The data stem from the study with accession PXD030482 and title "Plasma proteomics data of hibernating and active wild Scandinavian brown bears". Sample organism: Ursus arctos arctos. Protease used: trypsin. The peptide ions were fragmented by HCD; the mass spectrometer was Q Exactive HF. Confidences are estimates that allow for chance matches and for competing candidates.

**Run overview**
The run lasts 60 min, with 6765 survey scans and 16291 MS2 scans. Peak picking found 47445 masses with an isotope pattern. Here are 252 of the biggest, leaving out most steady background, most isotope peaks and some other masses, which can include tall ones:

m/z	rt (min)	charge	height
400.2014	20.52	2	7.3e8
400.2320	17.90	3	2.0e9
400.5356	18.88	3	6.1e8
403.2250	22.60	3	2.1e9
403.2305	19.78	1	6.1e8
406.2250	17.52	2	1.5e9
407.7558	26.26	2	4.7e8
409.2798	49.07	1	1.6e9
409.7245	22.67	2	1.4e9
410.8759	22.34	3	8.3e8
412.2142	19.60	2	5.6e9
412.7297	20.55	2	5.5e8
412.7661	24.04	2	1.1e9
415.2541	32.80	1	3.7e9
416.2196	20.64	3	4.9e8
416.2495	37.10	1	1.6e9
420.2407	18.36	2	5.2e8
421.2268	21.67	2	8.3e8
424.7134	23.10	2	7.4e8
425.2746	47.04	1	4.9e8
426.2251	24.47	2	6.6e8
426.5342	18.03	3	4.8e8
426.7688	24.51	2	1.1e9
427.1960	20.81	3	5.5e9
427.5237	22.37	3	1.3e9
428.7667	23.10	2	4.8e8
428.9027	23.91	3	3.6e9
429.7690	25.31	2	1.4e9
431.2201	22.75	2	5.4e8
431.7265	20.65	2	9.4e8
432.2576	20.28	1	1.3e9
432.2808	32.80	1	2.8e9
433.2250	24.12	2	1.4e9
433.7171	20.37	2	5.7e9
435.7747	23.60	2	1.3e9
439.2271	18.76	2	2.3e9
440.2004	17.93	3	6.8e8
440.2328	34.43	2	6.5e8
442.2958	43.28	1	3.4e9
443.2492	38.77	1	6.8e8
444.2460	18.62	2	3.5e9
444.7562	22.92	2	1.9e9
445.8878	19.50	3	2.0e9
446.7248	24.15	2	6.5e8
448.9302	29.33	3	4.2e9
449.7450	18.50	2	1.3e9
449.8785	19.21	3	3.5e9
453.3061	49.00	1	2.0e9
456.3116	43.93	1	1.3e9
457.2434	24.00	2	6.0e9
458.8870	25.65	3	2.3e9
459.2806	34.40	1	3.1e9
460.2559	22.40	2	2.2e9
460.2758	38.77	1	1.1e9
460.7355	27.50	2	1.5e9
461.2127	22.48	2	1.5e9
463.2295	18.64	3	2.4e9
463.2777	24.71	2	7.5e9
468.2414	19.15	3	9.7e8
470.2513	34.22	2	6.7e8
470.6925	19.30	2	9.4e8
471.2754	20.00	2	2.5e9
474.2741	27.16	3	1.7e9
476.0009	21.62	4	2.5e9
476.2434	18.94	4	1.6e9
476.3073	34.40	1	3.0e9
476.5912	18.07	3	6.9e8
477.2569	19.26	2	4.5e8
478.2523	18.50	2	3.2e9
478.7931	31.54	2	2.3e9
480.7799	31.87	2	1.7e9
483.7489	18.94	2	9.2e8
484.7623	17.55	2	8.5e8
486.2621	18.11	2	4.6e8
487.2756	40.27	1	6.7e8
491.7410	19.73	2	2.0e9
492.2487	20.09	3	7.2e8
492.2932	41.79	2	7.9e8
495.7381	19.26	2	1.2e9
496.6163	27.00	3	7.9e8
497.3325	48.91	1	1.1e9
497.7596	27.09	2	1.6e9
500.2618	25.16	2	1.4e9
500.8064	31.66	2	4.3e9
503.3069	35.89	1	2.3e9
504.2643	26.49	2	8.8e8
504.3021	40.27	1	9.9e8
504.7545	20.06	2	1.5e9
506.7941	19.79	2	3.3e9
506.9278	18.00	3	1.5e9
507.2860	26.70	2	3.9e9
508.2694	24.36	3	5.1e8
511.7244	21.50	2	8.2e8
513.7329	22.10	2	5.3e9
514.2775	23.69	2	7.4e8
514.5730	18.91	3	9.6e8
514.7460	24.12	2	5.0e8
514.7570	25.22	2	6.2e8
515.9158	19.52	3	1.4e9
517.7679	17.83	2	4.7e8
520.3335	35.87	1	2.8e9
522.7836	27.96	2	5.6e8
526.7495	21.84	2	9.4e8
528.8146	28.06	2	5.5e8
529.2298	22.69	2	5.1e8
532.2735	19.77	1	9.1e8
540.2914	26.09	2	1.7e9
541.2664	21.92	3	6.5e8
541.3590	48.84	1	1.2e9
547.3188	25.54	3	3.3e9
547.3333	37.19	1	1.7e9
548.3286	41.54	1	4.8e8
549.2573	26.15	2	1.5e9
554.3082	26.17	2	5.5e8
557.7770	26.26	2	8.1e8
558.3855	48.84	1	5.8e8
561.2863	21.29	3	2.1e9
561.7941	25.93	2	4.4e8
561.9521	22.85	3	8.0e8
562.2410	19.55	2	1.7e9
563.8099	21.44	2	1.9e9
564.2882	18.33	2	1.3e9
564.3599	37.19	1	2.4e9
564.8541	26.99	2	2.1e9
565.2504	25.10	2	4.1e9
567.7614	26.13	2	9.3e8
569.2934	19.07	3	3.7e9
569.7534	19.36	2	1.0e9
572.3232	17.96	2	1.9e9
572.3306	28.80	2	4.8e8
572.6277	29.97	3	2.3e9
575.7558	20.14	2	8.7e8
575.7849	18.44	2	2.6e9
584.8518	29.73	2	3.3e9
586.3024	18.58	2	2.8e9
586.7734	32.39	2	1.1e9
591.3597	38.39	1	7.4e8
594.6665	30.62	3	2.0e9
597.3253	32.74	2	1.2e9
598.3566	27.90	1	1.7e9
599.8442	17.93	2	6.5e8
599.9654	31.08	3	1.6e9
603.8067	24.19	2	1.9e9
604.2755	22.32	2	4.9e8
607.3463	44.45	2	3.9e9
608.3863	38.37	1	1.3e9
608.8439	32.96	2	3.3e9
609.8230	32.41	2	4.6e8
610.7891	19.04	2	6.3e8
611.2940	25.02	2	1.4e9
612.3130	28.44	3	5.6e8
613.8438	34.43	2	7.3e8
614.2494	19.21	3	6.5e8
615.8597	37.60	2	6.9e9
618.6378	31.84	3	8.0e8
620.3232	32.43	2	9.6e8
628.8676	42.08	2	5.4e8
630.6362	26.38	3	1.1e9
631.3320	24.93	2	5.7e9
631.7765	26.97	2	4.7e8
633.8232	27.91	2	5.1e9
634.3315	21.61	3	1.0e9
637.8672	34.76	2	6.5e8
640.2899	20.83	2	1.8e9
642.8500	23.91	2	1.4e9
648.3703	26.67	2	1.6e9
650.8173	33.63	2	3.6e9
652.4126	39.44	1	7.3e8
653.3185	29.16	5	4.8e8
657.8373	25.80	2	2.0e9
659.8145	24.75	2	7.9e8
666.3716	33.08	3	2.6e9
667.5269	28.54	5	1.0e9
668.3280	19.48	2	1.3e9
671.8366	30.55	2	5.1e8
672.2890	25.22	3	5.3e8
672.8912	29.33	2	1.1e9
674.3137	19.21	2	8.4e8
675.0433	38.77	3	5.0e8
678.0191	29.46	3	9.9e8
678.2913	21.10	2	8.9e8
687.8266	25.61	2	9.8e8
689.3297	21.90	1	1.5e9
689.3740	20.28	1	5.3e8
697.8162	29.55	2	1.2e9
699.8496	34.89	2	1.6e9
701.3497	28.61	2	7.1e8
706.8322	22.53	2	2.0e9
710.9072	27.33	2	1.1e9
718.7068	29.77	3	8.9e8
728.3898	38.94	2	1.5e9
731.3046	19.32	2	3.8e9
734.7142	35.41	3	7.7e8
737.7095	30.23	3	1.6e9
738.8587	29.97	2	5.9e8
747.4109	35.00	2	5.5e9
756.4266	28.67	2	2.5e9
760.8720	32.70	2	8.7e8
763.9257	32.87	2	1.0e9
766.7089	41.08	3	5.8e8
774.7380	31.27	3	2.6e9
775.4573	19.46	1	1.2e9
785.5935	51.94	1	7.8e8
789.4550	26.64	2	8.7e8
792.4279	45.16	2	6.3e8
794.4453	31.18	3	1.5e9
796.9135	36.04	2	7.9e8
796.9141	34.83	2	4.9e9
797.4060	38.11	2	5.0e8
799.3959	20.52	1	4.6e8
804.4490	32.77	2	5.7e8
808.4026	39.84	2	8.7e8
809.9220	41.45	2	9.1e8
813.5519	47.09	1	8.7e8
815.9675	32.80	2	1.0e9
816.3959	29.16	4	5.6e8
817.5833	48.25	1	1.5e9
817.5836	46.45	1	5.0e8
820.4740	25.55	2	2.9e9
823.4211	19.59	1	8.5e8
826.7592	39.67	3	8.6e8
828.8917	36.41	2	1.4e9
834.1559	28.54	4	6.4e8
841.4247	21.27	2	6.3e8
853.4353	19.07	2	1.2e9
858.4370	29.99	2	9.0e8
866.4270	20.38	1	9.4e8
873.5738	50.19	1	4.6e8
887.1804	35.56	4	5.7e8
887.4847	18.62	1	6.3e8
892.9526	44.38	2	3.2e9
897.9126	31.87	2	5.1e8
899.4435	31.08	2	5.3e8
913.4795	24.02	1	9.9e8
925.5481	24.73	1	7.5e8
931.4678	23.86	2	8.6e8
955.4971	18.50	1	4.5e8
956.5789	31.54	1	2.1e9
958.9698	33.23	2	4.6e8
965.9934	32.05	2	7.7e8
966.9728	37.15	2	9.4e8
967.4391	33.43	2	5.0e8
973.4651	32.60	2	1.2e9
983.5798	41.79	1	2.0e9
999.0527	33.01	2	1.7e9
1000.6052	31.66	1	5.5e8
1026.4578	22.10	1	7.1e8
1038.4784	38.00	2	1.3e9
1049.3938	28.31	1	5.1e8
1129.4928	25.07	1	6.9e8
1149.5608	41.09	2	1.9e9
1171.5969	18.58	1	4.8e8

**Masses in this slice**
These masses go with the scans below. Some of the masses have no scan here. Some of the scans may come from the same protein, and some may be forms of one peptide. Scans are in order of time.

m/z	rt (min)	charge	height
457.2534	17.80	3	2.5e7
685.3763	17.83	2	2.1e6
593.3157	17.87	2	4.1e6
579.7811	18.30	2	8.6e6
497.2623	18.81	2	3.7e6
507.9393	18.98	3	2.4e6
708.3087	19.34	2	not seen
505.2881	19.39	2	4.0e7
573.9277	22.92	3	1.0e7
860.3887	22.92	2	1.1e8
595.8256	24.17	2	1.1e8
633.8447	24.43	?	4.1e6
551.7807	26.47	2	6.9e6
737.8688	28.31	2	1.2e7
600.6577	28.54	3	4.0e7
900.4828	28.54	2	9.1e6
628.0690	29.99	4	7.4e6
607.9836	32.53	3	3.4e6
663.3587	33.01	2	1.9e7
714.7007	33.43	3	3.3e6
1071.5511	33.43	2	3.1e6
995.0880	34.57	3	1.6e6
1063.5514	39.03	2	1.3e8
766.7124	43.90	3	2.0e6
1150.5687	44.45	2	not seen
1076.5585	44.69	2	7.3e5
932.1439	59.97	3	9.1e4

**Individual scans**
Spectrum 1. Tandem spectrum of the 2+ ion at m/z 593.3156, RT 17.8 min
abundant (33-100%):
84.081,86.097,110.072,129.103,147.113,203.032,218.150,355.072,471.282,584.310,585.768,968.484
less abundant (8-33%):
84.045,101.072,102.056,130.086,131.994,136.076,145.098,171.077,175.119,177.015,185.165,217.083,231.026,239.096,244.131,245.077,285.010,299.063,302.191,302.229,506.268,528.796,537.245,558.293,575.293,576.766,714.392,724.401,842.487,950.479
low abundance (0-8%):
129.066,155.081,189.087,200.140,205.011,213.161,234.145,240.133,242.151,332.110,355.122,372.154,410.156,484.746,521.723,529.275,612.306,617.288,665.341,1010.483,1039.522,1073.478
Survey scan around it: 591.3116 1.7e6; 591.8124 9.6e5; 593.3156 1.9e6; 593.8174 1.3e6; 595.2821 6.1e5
Peak labels: y1 +K = 147.11 | y2 +A = 218.15 | y5 +PQD = 558.29 | y6 +R = 714.39 | y7 +K = 842.49 | y8++ +V = 471.28 | y9++ +D = 528.80 | b2 +ED = 245.08 | b8 = 968.48 | b8++ = 484.75 | b9 +A = 1039.52 | y1-H2O = 129.10 | y1-NH3 = 130.09 | y2-H2O = 200.14 | b8-H2O = 950.48 | a1 = 102.06 | a2 = 217.08 | parent-H2O++ = 584.31 | imm. E-H2O = 84.05 | imm. K-NH3 = 84.08 | imm. Q = 101.07
Match: EDVKRPQDAK
Match probability: 99%

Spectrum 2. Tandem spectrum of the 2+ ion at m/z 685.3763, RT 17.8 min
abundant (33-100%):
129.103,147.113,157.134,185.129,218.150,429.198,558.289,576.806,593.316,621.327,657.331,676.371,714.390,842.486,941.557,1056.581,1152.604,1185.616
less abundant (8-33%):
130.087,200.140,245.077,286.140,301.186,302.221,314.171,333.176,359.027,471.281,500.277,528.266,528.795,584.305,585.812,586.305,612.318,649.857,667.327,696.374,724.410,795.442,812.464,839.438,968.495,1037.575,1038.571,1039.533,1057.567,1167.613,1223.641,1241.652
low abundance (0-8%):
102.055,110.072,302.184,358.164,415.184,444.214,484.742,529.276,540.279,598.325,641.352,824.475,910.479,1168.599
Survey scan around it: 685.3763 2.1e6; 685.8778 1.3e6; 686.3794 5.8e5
Against scan 1, the neutral mass is about 184.12 Da heavier. Recurring here: that scan's y1, y2, y5, y6, y7, y8++ and y9++. Shifted by that mass, divided by the ion's charge: scan 1's b2 to 429.20 (b4 here), b8 to 1152.60 (b10 here), b8++ to 576.81 (b10++ here), b9 to 1223.64 (b11 here).
Peak labels: y1 +K = 147.11 | y2 +A = 218.15 | y3 +D = 333.18 | y5 +PQ = 558.29 | y6 +R = 714.39 | y7 +K = 842.49 | y8 +V = 941.56 | y8++ = 471.28 | y9 +D = 1056.58 | y9++ = 528.80 | y10 +E = 1185.62 | y10++ = 593.32 | y11++ +L = 649.86 | b2 +AL = 185.13 | b3 +E = 314.17 | b4 +D = 429.20 | b5 +V = 528.27 | b7 +KR = 812.46 | b9 +PQ = 1037.58 | b10 +D = 1152.60 | b10++ = 576.81 | b11 +A = 1223.64 | b11++ = 612.32 | y1-H2O = 129.10 | y1-NH3 = 130.09 | y2-H2O = 200.14 | y4-NH3 = 444.21 | y5-H2O = 540.28 | y6-H2O = 696.37 | y7-H2O = 824.48 | y9-H2O = 1038.57 | y10-H2O = 1167.61 | y10-NH3 = 1168.60 | y10-H2O++ = 584.31 | b7-NH3 = 795.44 | a2 = 157.13 | parent-H2O++ = 676.37 | int ED = 245.08 | int LED = 358.16 | imm. E = 102.06
Match: ALEDVKRPQDAK
Match probability: 99%

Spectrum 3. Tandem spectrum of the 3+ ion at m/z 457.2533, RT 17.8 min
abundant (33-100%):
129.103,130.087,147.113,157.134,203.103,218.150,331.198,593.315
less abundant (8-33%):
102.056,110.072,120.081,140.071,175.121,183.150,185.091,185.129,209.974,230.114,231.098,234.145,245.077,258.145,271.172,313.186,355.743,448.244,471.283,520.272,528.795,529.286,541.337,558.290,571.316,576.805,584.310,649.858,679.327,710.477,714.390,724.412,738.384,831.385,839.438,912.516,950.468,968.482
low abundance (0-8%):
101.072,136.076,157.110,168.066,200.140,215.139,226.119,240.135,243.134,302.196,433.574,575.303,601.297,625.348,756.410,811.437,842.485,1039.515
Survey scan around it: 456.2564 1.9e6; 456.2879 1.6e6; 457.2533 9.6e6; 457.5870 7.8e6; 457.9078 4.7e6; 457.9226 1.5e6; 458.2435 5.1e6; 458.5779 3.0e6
The same neutral mass as scan 2, in a different charge state and at about the same time. The peaks in common include that scan's y2, y5, y6, y7, y8++, y9++, y10++ and y11++.
Peak labels: y1 +K = 147.11 | y2 +A = 218.15 | y5 +PQD = 558.29 | y6 +R = 714.39 | y7 +K = 842.49 | y8++ +V = 471.28 | y9++ +D = 528.80 | y10++ +E = 593.32 | y11++ +L = 649.86 | y11+++ = 433.57 | b2 +AL = 185.13 | b10++ = 576.81 | y1-H2O = 129.10 | y1-NH3 = 130.09 | y2-H2O = 200.14 | y10-H2O++ = 584.31 | a2 = 157.13 | int LE-CO = 215.14 | int PQ = 226.12 | int LE = 243.13 | int ED = 245.08 | imm. Q = 101.07 | imm. E = 102.06
Match: ALEDVKRPQDAK
Match probability: 99%

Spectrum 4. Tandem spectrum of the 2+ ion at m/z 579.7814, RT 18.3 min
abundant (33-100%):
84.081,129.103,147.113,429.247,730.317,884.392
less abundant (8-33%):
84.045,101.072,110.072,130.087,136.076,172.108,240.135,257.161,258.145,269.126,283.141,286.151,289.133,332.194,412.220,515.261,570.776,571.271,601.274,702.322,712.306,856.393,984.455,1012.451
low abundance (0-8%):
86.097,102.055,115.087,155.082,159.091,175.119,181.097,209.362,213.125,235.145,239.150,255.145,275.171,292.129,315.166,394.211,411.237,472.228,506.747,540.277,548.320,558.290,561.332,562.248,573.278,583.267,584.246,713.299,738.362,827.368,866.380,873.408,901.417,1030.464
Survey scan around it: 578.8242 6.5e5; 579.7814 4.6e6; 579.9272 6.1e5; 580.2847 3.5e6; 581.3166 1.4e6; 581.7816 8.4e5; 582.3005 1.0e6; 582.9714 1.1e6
Peak labels: y1 +K = 147.11 | y2 +Q = 275.17 | y3 +G = 332.19 | y4 +P = 429.25 | y5 +E = 558.29 | y7 +WE = 873.41 | y8++ +R = 515.26 | b2 +ER = 286.15 | b3 +W = 472.23 | b4 +E = 601.27 | b5 +E = 730.32 | b6 +P = 827.37 | b7 +G = 884.39 | b8 +Q = 1012.45 | y1-H2O = 129.10 | y1-NH3 = 130.09 | y2-H2O = 257.16 | y2-NH3 = 258.15 | y3-NH3 = 315.17 | y4-H2O = 411.24 | y4-NH3 = 412.22 | y5-H2O = 540.28 | y7-NH3 = 856.39 | y8-NH3++ = 506.75 | b2-NH3 = 269.13 | b4-H2O = 583.27 | b4-NH3 = 584.25 | b5-H2O = 712.31 | b7-H2O = 866.38 | a1 = 102.06 | a4 = 573.28 | a5 = 702.32 | a8 = 984.46 | parent-H2O++ = 570.78 | parent-NH3++ = 571.27 | int PG = 155.08 | int PGQ = 283.14 | imm. E-H2O = 84.05 | imm. K-NH3 = 84.08 | imm. Q = 101.07 | imm. W = 159.09
Match: ERWEEPGQK
Match probability: 99%

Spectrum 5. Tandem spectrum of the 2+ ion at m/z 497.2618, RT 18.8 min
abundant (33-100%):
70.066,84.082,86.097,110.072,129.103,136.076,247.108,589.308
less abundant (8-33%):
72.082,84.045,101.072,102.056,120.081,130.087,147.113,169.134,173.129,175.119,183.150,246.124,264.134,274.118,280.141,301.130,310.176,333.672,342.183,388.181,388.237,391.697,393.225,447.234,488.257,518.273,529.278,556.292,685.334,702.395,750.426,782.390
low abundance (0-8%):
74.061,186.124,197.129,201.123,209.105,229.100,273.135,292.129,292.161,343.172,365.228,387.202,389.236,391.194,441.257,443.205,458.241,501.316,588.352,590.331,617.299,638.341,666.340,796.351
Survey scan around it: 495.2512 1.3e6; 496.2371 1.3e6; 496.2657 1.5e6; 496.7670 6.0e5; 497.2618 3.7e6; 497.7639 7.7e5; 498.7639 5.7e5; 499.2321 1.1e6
Peak labels: y1 +K = 147.11 | y2 +Y = 310.18 | y3 +H = 447.23 | y4 +A = 518.27 | y5 +A = 589.31 | y6 +L = 702.40 | b2 +QY = 292.13 | y1-H2O = 129.10 | y1-NH3 = 130.09 | b2-H2O = 274.12 | b3-H2O = 387.20 | b4-H2O = 458.24 | b5-H2O = 529.28 | b6-H2O = 666.34 | b6-H2O++ = 333.67 | a1 = 101.07 | a2 = 264.13 | parent-H2O++ = 488.26 | int AH = 209.11 | int HY-CO = 273.14 | int AAH = 280.14 | int HY = 301.13 | int LAAH = 393.23 | int AAHY = 443.21 | imm. Q-NH3 = 84.05 | imm. K-NH3 = 84.08 | imm. L/I = 86.10 | imm. H = 110.07 | imm. Y = 136.08
Match: QYLAAHYK
Match probability: 99%

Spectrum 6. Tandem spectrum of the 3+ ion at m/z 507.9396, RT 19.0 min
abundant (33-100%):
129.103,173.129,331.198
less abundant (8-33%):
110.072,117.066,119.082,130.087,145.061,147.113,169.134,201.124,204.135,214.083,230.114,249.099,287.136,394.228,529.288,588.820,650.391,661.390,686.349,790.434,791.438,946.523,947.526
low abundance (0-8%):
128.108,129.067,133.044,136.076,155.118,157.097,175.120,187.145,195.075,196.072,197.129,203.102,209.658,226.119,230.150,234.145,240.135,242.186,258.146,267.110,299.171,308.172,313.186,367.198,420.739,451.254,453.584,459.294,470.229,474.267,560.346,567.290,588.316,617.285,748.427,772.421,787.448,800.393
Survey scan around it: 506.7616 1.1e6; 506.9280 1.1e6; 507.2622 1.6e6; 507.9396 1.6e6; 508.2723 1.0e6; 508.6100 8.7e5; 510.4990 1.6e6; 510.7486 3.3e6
Peak labels: y1 +K = 147.11 | y2 +G = 204.14 | y6 = 686.35 | y7 +N = 800.39 | b2 +TV = 201.12 | y1-H2O = 129.10 | y1-NH3 = 130.09 | y10-H2O++ = 567.29 | a2 = 173.13 | int AVH = 308.17 | imm. H = 110.07
Match: TVAVHTLNPQQEGK
Match probability: 85%

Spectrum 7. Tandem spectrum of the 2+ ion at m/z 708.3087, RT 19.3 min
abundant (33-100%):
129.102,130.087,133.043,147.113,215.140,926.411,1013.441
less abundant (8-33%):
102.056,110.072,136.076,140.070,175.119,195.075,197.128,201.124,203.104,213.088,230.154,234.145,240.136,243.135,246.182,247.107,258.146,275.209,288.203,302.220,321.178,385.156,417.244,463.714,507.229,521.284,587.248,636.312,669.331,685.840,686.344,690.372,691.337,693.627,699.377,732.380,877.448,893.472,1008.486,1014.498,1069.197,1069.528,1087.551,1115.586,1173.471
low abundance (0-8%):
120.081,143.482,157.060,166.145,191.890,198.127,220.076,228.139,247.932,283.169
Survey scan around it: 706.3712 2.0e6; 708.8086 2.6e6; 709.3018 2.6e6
Peak labels: y1 +R = 175.12 | y2 +L = 288.20 | y3 +E = 417.24 | y5 +HD = 669.33 | y7 +PC(cam) = 926.41 | y7++ = 463.71 | y8 +S = 1013.44 | y8++ = 507.23 | y9 +C(cam) = 1173.47 | b2 +EL = 243.14 | b5 +C(cam)SP = 587.25 | b3-H2O = 385.16 | a1 = 102.06 | a2 = 215.14 | imm. H = 110.07 | imm. C(cam) = 133.04
Match: ELC(cam)SPC(cam)HDELR
Match probability: 99%

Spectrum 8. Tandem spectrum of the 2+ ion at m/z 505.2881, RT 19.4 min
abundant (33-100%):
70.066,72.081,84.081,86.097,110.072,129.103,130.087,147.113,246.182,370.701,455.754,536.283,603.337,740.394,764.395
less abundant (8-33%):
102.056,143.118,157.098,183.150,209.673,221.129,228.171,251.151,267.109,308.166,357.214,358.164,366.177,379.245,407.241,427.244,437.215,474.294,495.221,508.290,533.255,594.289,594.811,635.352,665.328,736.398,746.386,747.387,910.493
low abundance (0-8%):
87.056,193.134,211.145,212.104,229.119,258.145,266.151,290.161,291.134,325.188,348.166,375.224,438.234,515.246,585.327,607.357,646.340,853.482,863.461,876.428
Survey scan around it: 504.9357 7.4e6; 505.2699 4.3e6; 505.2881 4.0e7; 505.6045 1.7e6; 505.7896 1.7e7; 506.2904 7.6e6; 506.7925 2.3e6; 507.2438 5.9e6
Peak labels: y1 +K = 147.11 | y2 +V = 246.18 | y3 +E = 375.22 | y4 +V = 474.29 | y5 +E = 603.34 | y6 +H = 740.39 | y6++ = 370.70 | y7 +L = 853.48 | y7++ = 427.24 | y8 +G = 910.49 | y8++ = 455.75 | b2 +VG = 157.10 | b4 +LH = 407.24 | b5 +E = 536.28 | b6 +V = 635.35 | b7 +E = 764.40 | b8 +V = 863.46 | y1-NH3 = 130.09 | y2-H2O = 228.17 | y3-H2O = 357.21 | y5-H2O = 585.33 | b7-H2O = 746.39 | a2 = 129.10 | a4 = 379.25 | a5 = 508.29 | a6 = 607.36 | a7 = 736.40 | int EV = 229.12 | int LH = 251.15 | int HE = 267.11 | int HEV-H2O = 348.17 | int EVE = 358.16 | int HEV = 366.18 | int GLHE = 437.22 | int HEVE = 495.22 | imm. V = 72.08 | imm. K-NH3 = 84.08 | imm. L/I = 86.10 | imm. E = 102.06 | imm. H = 110.07
Match: VGLHEVEVK
Match probability: 99%

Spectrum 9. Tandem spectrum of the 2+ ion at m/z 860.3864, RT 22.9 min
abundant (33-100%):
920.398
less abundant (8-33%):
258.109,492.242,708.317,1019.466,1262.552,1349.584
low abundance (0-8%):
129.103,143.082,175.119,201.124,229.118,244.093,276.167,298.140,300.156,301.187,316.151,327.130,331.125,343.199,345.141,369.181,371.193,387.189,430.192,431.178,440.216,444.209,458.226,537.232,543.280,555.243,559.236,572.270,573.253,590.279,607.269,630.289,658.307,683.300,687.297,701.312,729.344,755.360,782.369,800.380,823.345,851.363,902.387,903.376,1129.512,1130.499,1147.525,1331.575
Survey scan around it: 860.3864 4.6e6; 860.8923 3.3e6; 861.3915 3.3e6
Peak labels: y1 +R = 175.12 | y2 +T = 276.17 | y4 +SE = 492.24 | y5 +D = 607.27 | y6 +T = 708.32 | y7 +D = 823.35 | y8 +P = 920.40 | y9 +V = 1019.47 | y10 +Q = 1147.53 | y11 +D = 1262.55 | y12 +S = 1349.58 | b2 +AA = 143.08 | b3 +D = 258.11 | b4 +L = 371.19 | b5 +S = 458.23 | b6 +D = 573.25 | b7 +Q = 701.31 | b8 +V = 800.38 | y8-H2O = 902.39 | y8-NH3 = 903.38 | y10-H2O = 1129.51 | y10-NH3 = 1130.50 | y12-H2O = 1331.58 | b5-H2O = 440.22 | b6-H2O = 555.24 | b7-H2O = 683.30 | b8-H2O = 782.37 | a4 = 343.20 | int LS = 201.12 | int DL = 229.12 | int DQ = 244.09 | int DLS-H2O = 298.14 | int ADL = 300.16 | int DLS = 316.15 | int SDQ = 331.13 | int ADLS = 387.19 | int SDQV = 430.19 | int DLSD = 431.18 | int LSDQ = 444.21
Match: AADLSDQVPDTDSETR
Match probability: 99%

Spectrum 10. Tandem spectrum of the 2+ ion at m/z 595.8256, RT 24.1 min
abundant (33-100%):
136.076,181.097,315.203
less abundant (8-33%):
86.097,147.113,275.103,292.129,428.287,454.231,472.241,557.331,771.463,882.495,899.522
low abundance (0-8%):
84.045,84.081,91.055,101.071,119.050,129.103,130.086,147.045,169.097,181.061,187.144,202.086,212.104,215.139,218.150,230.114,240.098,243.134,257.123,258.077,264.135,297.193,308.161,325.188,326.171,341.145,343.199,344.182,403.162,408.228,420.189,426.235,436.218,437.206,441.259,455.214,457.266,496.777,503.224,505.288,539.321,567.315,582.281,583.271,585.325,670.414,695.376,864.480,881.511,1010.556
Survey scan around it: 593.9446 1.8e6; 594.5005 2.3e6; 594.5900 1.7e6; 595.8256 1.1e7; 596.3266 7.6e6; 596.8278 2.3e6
Peak labels: y1 +K = 147.11 | y2 +A = 218.15 | y3 +P = 315.20 | y4 +I = 428.29 | y5 +E = 557.33 | y6 +I = 670.41 | y7 +T = 771.46 | y8 +Q = 899.52 | b2 +YQ = 292.13 | b3 +Q = 420.19 | y1-H2O = 129.10 | y1-NH3 = 130.09 | y3-H2O = 297.19 | y5-H2O = 539.32 | y8-H2O = 881.51 | y8-NH3 = 882.50 | y8-H2O++ = 441.26 | y9-NH3 = 1010.56 | y9-H2O++ = 505.29 | b2-NH3 = 275.10 | b3-NH3 = 403.16 | b4-H2O = 503.22 | a2 = 264.14 | int PA = 169.10 | int TI-CO = 187.14 | int QT-H2O = 212.10 | int TI = 215.14 | int QT = 230.11 | int IE = 243.13 | int QQ = 257.12 | int QTI-H2O = 325.19 | int TIE-H2O = 326.17 | int QTI = 343.20 | int TIE = 344.18 | int TIEI = 457.27 | int QTIE = 472.24 | imm. E-H2O = 84.05 | imm. K-NH3 = 84.08 | imm. L/I = 86.10 | imm. Q = 101.07 | imm. Y = 136.08
Match: YQQTIEIPAK
Match probability: 99%

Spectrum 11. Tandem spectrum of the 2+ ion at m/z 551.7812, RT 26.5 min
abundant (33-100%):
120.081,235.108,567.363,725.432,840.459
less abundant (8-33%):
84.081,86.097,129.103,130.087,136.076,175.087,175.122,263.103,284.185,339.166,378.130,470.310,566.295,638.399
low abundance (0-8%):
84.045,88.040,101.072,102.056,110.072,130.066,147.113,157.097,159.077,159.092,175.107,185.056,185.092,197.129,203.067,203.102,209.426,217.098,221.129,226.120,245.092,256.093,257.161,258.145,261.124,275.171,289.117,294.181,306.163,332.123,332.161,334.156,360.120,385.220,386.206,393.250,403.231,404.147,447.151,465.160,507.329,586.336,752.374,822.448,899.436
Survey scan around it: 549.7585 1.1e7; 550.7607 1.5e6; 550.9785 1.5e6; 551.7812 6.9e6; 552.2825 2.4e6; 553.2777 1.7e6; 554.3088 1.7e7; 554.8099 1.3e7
Peak labels: y1 +R = 175.12 | y4 +PVV = 470.31 | y5 +P = 567.36 | y5++ = 284.19 | y6 +A = 638.40 | y7 +S = 725.43 | y8 +D = 840.46 | b2 +DF = 263.10 | b3 +D = 378.13 | b4 +S = 465.16 | y2-NH3 = 257.16 | y8-H2O = 822.45 | b2-H2O = 245.09 | b3-H2O = 360.12 | b4-H2O = 447.15 | a1 = 88.04 | a2 = 235.11 | int SA = 159.08 | int DS-H2O = 185.06 | int PV = 197.13 | int DS = 203.07 | int PPV = 294.18 | int PPVV = 393.25 | imm. F = 120.08
Match: DFDSAPPVVR
Match probability: 99%

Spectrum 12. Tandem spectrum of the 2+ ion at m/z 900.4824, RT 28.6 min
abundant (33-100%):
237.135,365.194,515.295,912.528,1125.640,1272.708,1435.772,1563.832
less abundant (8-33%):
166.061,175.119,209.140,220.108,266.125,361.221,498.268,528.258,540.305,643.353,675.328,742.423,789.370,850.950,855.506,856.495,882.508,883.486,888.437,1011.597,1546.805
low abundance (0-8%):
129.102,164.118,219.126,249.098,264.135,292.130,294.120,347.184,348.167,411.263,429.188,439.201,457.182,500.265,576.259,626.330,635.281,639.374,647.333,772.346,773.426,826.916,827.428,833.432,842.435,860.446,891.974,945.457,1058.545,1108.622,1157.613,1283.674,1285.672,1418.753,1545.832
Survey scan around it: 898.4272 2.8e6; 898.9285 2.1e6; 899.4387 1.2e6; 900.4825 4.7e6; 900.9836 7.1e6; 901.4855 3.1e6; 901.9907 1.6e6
Peak labels: y1 +R = 175.12 | y3 +SV = 361.22 | y5 +PG = 515.30 | y6 +Q = 643.35 | y7 +V = 742.42 | y8 +L = 855.51 | y9 +G = 912.53 | y10 +V = 1011.60 | y11 +N = 1125.64 | y12 +F = 1272.71 | y13 +Y = 1435.77 | y14 +Q = 1563.83 | y15++ +H = 850.95 | b2 +VH = 237.14 | b3 +Q = 365.19 | b4 +Y = 528.26 | b5 +F = 675.33 | b6 +N = 789.37 | b7 +V = 888.44 | b8 +G = 945.46 | b9 +L = 1058.55 | b10 +V = 1157.61 | b11 +Q = 1285.67 | y5-NH3 = 498.27 | y6-NH3 = 626.33 | y11-NH3 = 1108.62 | y13-NH3 = 1418.75 | y14-H2O = 1545.83 | y14-NH3 = 1546.81 | y15-NH3++ = 842.44 | b2-H2O = 219.13 | b3-H2O = 347.18 | b3-NH3 = 348.17 | b6-NH3 = 772.35 | a2 = 209.14 | a4 = 500.27 | a5 = 647.33 | a7 = 860.45 | parent-NH3++ = 891.97 | int QY-CO = 264.14 | int HQ = 266.13 | int QY = 292.13 | int HQY = 429.19 | int QYF = 439.20 | int HQYF = 576.26
Match: VHQYFNVGLVQPGSVR
Match probability: 99%

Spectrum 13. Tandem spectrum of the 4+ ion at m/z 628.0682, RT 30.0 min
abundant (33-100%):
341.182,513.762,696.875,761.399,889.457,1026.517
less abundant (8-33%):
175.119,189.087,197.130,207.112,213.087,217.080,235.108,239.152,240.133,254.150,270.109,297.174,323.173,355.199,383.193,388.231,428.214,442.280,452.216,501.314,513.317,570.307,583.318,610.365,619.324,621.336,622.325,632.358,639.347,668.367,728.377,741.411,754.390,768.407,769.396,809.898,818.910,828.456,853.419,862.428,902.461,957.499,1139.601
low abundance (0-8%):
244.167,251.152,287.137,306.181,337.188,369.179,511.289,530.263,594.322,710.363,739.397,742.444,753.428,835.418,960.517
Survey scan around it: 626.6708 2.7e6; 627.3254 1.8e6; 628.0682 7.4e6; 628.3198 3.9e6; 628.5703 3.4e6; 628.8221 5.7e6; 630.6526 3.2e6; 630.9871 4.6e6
Peak labels: y1 +R = 175.12 | y4 +GGV = 388.23 | y5 +I = 501.31 | y6 +M = 632.36 | y7 +E = 761.40 | y8 +Q = 889.46 | y9 +H = 1026.52 | y9++ = 513.76 | y10 +I = 1139.60 | y10++ = 570.31 | y12++ +PV = 668.37 | y13++ +G = 696.88 | y14++ +D = 754.39 | y15++ +E = 818.91 | y16++ +S = 862.43 | b6 = 639.35 | y15-H2O++ = 809.90 | y16-H2O++ = 853.42 | b2-H2O = 239.15 | b2-NH3 = 240.13 | b3-NH3 = 337.19 | b4-NH3 = 452.22 | b6-H2O = 621.34 | b6-NH3 = 622.33 | b7-H2O = 768.41 | b7-NH3 = 769.40 | int PV = 197.13 | int FS-CO = 207.11 | int PD = 213.09 | int FS = 235.11 | int IH = 251.15 | int GPV = 254.15 | int PDG = 270.11 | int KPD = 341.18 | int DGPV = 369.18 | int PDGI = 383.19 | int PDGIF = 530.26
Match: QKPDGIFSEDGPVIHQEMIGGVR
Match probability: 99%

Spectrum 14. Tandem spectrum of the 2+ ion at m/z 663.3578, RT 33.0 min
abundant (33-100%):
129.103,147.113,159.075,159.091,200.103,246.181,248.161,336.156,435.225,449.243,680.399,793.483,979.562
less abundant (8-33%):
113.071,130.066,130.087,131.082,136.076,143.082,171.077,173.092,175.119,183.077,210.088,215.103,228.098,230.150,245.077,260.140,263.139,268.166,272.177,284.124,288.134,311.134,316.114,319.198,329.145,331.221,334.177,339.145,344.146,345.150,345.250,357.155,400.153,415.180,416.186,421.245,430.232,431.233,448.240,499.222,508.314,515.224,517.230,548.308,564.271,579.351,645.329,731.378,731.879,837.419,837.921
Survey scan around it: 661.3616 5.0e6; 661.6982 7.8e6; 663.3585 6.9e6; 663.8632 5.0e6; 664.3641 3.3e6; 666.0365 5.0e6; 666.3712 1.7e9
Peak labels: y1 +K = 147.11 | y2 +V = 246.18 | y3 +V = 345.25 | y4 +Y = 508.31 | y5 +A = 579.35 | y6 +T = 680.40 | y7 +L = 793.48 | y8 +W = 979.56 | b2 +AS = 159.08 | y1-H2O = 129.10 | y1-NH3 = 130.09 | b3-H2O = 228.10 | b4-H2O = 329.15 | b5-H2O = 515.22 | a2 = 131.08 | int TA = 173.09 | int TW-CO = 260.14 | int YV = 263.14 | int TW = 288.13 | int AYV = 334.18 | int TAY = 336.16 | int TAYV = 435.23 | int LTAY = 449.24 | imm. Y = 136.08 | imm. W = 159.09
Match: ASSTWLTAYVVK
Match probability: 99%

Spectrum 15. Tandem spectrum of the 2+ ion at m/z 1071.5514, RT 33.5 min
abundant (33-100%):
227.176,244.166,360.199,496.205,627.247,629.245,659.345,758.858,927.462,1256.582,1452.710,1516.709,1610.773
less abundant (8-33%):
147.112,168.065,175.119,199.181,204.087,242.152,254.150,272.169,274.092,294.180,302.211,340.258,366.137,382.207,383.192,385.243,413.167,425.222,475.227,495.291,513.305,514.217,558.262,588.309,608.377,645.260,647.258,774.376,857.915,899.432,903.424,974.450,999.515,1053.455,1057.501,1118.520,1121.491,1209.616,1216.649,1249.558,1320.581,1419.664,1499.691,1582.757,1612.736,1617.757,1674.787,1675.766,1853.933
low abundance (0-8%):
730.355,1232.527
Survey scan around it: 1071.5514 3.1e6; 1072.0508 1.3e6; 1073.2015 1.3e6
Peak labels: y1 +R = 175.12 | y3 +AN = 360.20 | y4 +D = 475.23 | y5 +I = 588.31 | y6 +A = 659.35 | y7 +D = 774.38 | y8 +E = 903.42 | y9 +A = 974.45 | y10 +M(ox) = 1121.49 | y11 +Q = 1249.56 | y12 +A = 1320.58 | y13 +V = 1419.66 | y14 +P = 1516.71 | y14++ = 758.86 | y15 +T = 1617.76 | y16 +G = 1674.79 | b2 +IL = 227.18 | b3 +L = 340.26 | b18 = 1853.93 | y11-NH3 = 1232.53 | y12-CH4SO = 1256.58 | y14-CH4SO = 1452.71 | y14-NH3 = 1499.69 | y16-CH4SO = 1610.77 | b6-H2O = 608.38 | a2 = 199.18 | int LQ = 242.15
Match: ILLQGTPVAQM(ox)AEDAIDANR
Match probability: 99%

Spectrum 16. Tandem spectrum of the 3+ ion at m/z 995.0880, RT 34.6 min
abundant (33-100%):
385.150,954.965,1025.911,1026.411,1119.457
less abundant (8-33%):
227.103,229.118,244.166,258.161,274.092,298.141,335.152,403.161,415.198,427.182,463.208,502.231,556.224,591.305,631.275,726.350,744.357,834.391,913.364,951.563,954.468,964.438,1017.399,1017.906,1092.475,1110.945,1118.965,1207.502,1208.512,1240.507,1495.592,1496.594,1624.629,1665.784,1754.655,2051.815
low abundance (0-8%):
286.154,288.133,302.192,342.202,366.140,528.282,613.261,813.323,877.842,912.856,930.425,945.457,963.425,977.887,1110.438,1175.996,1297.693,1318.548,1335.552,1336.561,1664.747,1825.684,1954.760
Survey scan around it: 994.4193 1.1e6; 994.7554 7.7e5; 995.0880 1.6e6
Peak labels: y2 +C(cam)R = 335.15 | y3 +Q = 463.21 | y4 +K = 591.31 | y6 +NE = 834.39 | y7 +E = 963.43 | y8 +E = 1092.48 | y9 +D = 1207.50 | y10 +Q(deam) = 1336.56 | y11 +C(cam) = 1496.59 | y12++ +E = 813.32 | y13 +E = 1754.66 | y13++ = 877.84 | y14 +A = 1825.68 | y14++ = 913.36 | y15 +E = 1954.76 | y15++ = 977.89 | y16 +P = 2051.82 | y16++ = 1026.41 | y17++ +W = 1119.46 | y18++ +L = 1176.00 | y19++ +E = 1240.51 | b3 +DTW = 403.16 | b4 +V = 502.23 | b5 +E = 631.28 | b6 +L = 744.36 | b7 +W = 930.43 | y10-H2O = 1318.55 | y16-H2O++ = 1017.40 | y16-NH3++ = 1017.91 | y17-H2O++ = 1110.44 | y17-NH3++ = 1110.95 | b3-H2O = 385.15 | b5-H2O = 613.26 | b6-H2O = 726.35 | int PE = 227.10 | int VE = 229.12 | int WV-CO = 258.16 | int WV = 286.15 | int TW = 288.13 | int PEA = 298.14 | int VEL = 342.20 | int WVE = 415.20 | int PEAE = 427.18 | int WVEL = 528.28 | int PEAEE = 556.22 | y9 iso1 = 1208.51
Match: DTWVELWPEAEEC(cam)Q(deam)DEENEKQC(cam)R selected as M+2
Match probability: 70%
Other possibilities: DTWVELWPEAEEC(cam)QDEENEKQC(cam)R selected as M+3 - 15%
A deamidated peptide is hard to tell from a heavier isotope of the unmodified one.

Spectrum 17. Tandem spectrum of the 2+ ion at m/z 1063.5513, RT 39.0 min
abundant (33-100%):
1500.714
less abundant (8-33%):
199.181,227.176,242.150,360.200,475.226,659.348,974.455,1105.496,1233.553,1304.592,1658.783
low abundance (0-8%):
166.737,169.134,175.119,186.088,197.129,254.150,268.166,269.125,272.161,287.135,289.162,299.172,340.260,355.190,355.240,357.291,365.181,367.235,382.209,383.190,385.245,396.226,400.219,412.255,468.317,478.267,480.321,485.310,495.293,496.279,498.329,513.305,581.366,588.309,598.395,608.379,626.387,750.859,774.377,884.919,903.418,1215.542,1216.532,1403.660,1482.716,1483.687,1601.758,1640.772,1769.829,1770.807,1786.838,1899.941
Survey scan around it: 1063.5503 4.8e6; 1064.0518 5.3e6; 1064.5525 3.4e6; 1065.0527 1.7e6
Relative to scan 15, the neutral mass is about 16.00 Da lighter. Recurring here: scan 15's y1, y3, y4, y5, y6, y7, y8 and y9. Shifted by that mass: that scan's y10 to 1105.50, y11 to 1233.55, y12 to 1304.59, y13 to 1403.66, y14 to 1500.71.
Peak labels: y1 +R = 175.12 | y2 +N = 289.16 | y3 +A = 360.20 | y4 +D = 475.23 | y5 +I = 588.31 | y6 +A = 659.35 | y7 +D = 774.38 | y8 +E = 903.42 | y9 +A = 974.46 | y10 +M = 1105.50 | y11 +Q = 1233.55 | y12 +A = 1304.59 | y13 +V = 1403.66 | y14 +P = 1500.71 | y14++ = 750.86 | y15 +T = 1601.76 | y16 +G = 1658.78 | y17 +Q = 1786.84 | y18 +L = 1899.94 | b2 +IL = 227.18 | b3 +L = 340.26 | b4 +Q = 468.32 | b6 +GT = 626.39 | y11-H2O = 1215.54 | y11-NH3 = 1216.53 | y14-NH3 = 1483.69 | y16-H2O = 1640.77 | y17-NH3 = 1769.83 | y17-H2O++ = 884.92 | b6-H2O = 608.38 | a2 = 199.18 | a6 = 598.40 | int PV-CO = 169.13 | int QG = 186.09 | int PV = 197.13 | int LQ = 242.15 | int PVA = 268.17 | int QGT-H2O = 269.13 | int QGT = 287.14 | int LQG = 299.17 | int PVAQ = 396.23 | int LQGT = 400.22 | int LLQG = 412.26
Match: ILLQGTPVAQMAEDAIDANR
Match probability: 99%

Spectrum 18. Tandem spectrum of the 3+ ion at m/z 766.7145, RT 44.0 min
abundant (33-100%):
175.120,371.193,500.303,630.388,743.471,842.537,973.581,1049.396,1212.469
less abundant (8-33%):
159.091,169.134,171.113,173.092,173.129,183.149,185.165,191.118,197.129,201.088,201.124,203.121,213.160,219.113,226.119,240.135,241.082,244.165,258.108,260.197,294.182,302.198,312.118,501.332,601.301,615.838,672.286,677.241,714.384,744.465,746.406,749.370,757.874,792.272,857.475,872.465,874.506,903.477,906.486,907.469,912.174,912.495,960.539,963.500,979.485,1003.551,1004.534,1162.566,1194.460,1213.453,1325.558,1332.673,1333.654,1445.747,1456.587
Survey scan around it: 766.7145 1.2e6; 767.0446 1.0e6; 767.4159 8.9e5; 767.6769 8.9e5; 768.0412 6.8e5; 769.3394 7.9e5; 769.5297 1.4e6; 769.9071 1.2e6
Peak labels: y2 +IK = 260.20 | y4 +QI = 501.33 | y5 +E = 630.39 | y6 +I = 743.47 | y7 +V = 842.54 | y8 +M = 973.58 | b6 = 672.29 | b9 +FDD = 1049.40 | b10 +Y = 1212.47 | b11 +I = 1325.56 | b12 +M = 1456.59 | b2-H2O = 240.14 | b10-H2O = 1194.46 | int IEQ = 371.19 | int PSDDFD = 677.24
Match: KEPSDDFDDYIMVIEQIIK
Match probability: 99%

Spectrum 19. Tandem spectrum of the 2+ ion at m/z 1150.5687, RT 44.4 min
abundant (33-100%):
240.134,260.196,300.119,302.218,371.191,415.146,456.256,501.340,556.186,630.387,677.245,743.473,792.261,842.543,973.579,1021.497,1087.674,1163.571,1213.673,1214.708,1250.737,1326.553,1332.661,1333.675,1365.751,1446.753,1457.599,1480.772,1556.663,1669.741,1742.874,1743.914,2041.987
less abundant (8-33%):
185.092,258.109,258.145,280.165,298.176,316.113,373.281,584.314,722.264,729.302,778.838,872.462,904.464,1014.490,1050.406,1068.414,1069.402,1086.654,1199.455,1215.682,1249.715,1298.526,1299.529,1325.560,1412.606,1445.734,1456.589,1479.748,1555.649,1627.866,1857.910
Peak labels: y2 +IK = 260.20 | y3 +I = 373.28 | y4 +Q = 501.34 | y5 +E = 630.39 | y6 +I = 743.47 | y7 +V = 842.54 | y8 +M = 973.58 | y9 +I = 1086.65 | y10 +Y = 1249.72 | y12 +DD = 1479.75 | b2 +KE = 258.15 | b11 = 1325.56 | b12 +M = 1456.59 | b13 +V = 1555.65 | b2-H2O = 240.13 | int PSD = 300.12 | int IEQ = 371.19 | int PSDD = 415.15 | int PSDDFD = 677.25 | b11 iso1 = 1326.55 | b12 iso1 = 1457.60 | b13 iso1 = 1556.66
Match: KEPSDDFDDYIMVIEQIIK selected as M+2
Match probability: 99%

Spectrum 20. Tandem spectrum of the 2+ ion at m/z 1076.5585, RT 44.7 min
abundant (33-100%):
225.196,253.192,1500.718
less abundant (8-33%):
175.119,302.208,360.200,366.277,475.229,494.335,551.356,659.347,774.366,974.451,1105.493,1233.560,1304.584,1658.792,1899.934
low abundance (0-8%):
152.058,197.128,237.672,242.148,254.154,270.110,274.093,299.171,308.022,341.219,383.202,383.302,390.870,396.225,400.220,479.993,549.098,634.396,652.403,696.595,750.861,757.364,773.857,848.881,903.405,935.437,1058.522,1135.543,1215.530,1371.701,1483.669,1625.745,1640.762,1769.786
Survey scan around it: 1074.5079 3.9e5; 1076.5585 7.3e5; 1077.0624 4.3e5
Against scan 17, the neutral mass is about 26.01 Da heavier. Shared peaks include that scan's y9, y10, y11, y12, y14, y14++, y16 and y18. Moved by the same mass: scan 17's b2 to 253.19, b3 to 366.28, b4 to 494.34, b6 to 652.40.
Peak labels: y1 +R = 175.12 | y3 +AN = 360.20 | y4 +D = 475.23 | y6 +AI = 659.35 | y7 +D = 774.37 | y8 +E = 903.41 | y9 +A = 974.45 | y10 +M = 1105.49 | y11 +Q = 1233.56 | y12 +A = 1304.58 | y14 +PV = 1500.72 | y14++ = 750.86 | y16 +GT = 1658.79 | y18 +LQ = 1899.93 | b2 +(+26)-IL = 253.19 | b3 +L = 366.28 | b4 +Q = 494.34 | b5 +G = 551.36 | b6 +T = 652.40 | y11-H2O = 1215.53 | y14-NH3 = 1483.67 | y16-H2O = 1640.76 | y17-NH3 = 1769.79 | b6-H2O = 634.40 | a2 = 225.20 | int PV = 197.13 | int LQ = 242.15 | int LQG = 299.17 | int PVAQ = 396.23 | int LQGT = 400.22
Match: (+26)-ILLQGTPVAQMAEDAIDANR
Match probability: 85%

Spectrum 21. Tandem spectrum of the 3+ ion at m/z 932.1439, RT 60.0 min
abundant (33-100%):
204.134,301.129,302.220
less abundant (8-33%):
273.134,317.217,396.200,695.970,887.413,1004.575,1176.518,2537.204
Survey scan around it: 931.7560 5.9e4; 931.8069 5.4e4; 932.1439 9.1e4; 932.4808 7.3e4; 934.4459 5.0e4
Peak labels: y2 +GK = 204.13 | y3 +I = 317.22 | y9 = 1004.58 | b2 +HY = 301.13 | b4++ +LM = 273.13 | b7 +WGV = 887.41 | b10 +SSD = 1176.52 | b3-H2O = 396.20
Match: HYLMWGVSSDLWGEKPNISYIIGK selected as M+1
Match probability: 90%

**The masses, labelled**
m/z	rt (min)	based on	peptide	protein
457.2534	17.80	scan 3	ALEDVKRPQDAK	Complement C3 (A0A8M1FPW0)
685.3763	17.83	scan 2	ALEDVKRPQDAK	Complement C3 (A0A8M1FPW0)
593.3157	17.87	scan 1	EDVKRPQDAK	Complement C3 (A0A8M1FPW0)
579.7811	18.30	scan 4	ERWEEPGQK	Complement C3 (A0A8M1FPW0)
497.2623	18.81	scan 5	QYLAAHYK	Complement C3 (A0A8M1FPW0)
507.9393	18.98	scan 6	TVAVHTLNPQQEGK	Complement C3 (A0A8M1FPW0)
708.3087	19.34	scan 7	ELC(cam)SPC(cam)HDELR	QSOX1
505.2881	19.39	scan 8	VGLHEVEVK	Complement C3 (A0A8M1FPW0)
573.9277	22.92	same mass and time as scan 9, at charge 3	AADLSDQVPDTDSETR	Complement C3 (A0A8M1FPW0)
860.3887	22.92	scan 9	AADLSDQVPDTDSETR	Complement C3 (A0A8M1FPW0)
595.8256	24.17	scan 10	YQQTIEIPAK	Complement C3 (A0A8M1FPW0)
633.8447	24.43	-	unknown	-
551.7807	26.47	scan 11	DFDSAPPVVR	Complement C3 (A0A8M1FPW0)
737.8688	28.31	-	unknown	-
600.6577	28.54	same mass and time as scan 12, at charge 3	VHQYFNVGLVQPGSVR	Complement C3 (A0A8M1FPW0)
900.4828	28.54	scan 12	VHQYFNVGLVQPGSVR	Complement C3 (A0A8M1FPW0)
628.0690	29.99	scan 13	QKPDGIFSEDGPVIHQEMIGGVR	Complement C3 (A0A8M1FPW0)
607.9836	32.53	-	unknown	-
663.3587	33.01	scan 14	ASSTWLTAYVVK	Complement C3 (A0A8M1FPW0)
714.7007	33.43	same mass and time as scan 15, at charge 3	ILLQGTPVAQM(ox)AEDAIDANR	Complement C3 (A0A8M1FPW0)
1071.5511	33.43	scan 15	ILLQGTPVAQM(ox)AEDAIDANR	Complement C3 (A0A8M1FPW0)
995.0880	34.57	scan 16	DTWVELWPEAEEC(cam)Q(deam)DEENEKQC(cam)R selected as M+2 (uncertain)	Complement C3 (A0A8M1FPW0)
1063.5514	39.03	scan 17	ILLQGTPVAQMAEDAIDANR	Complement C3 (A0A8M1FPW0)
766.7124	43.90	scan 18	KEPSDDFDDYIMVIEQIIK	Complement C3 (A0A8M1FPW0)
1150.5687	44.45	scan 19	KEPSDDFDDYIMVIEQIIK selected as M+2	Complement C3 (A0A8M1FPW0)
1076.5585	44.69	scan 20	(+26)-ILLQGTPVAQMAEDAIDANR	Complement C3 (A0A8M1FPW0)
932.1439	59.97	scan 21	HYLMWGVSSDLWGEKPNISYIIGK selected as M+1	Complement C3 (A0A8M1FPW0)

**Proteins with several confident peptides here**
- Scans 1, 2, 3, 4, 5, 6, 8, 9, 10, 11, 12, 13, 14, 15, 16, 17, 18, 19, 20 and 21: 16 peptides of Complement C3 (C3, A0A8M1FPW0, Ursus maritimus). These scans cover residues 883-892, 906-914, 942-955, 965-1000, 1074-1085, 1113-1135, 1175-1182, 1219-1227, 1246-1255, 1371-1382, 1464-1479, 1552-1570 and 1601-1647 of its 1663 residues.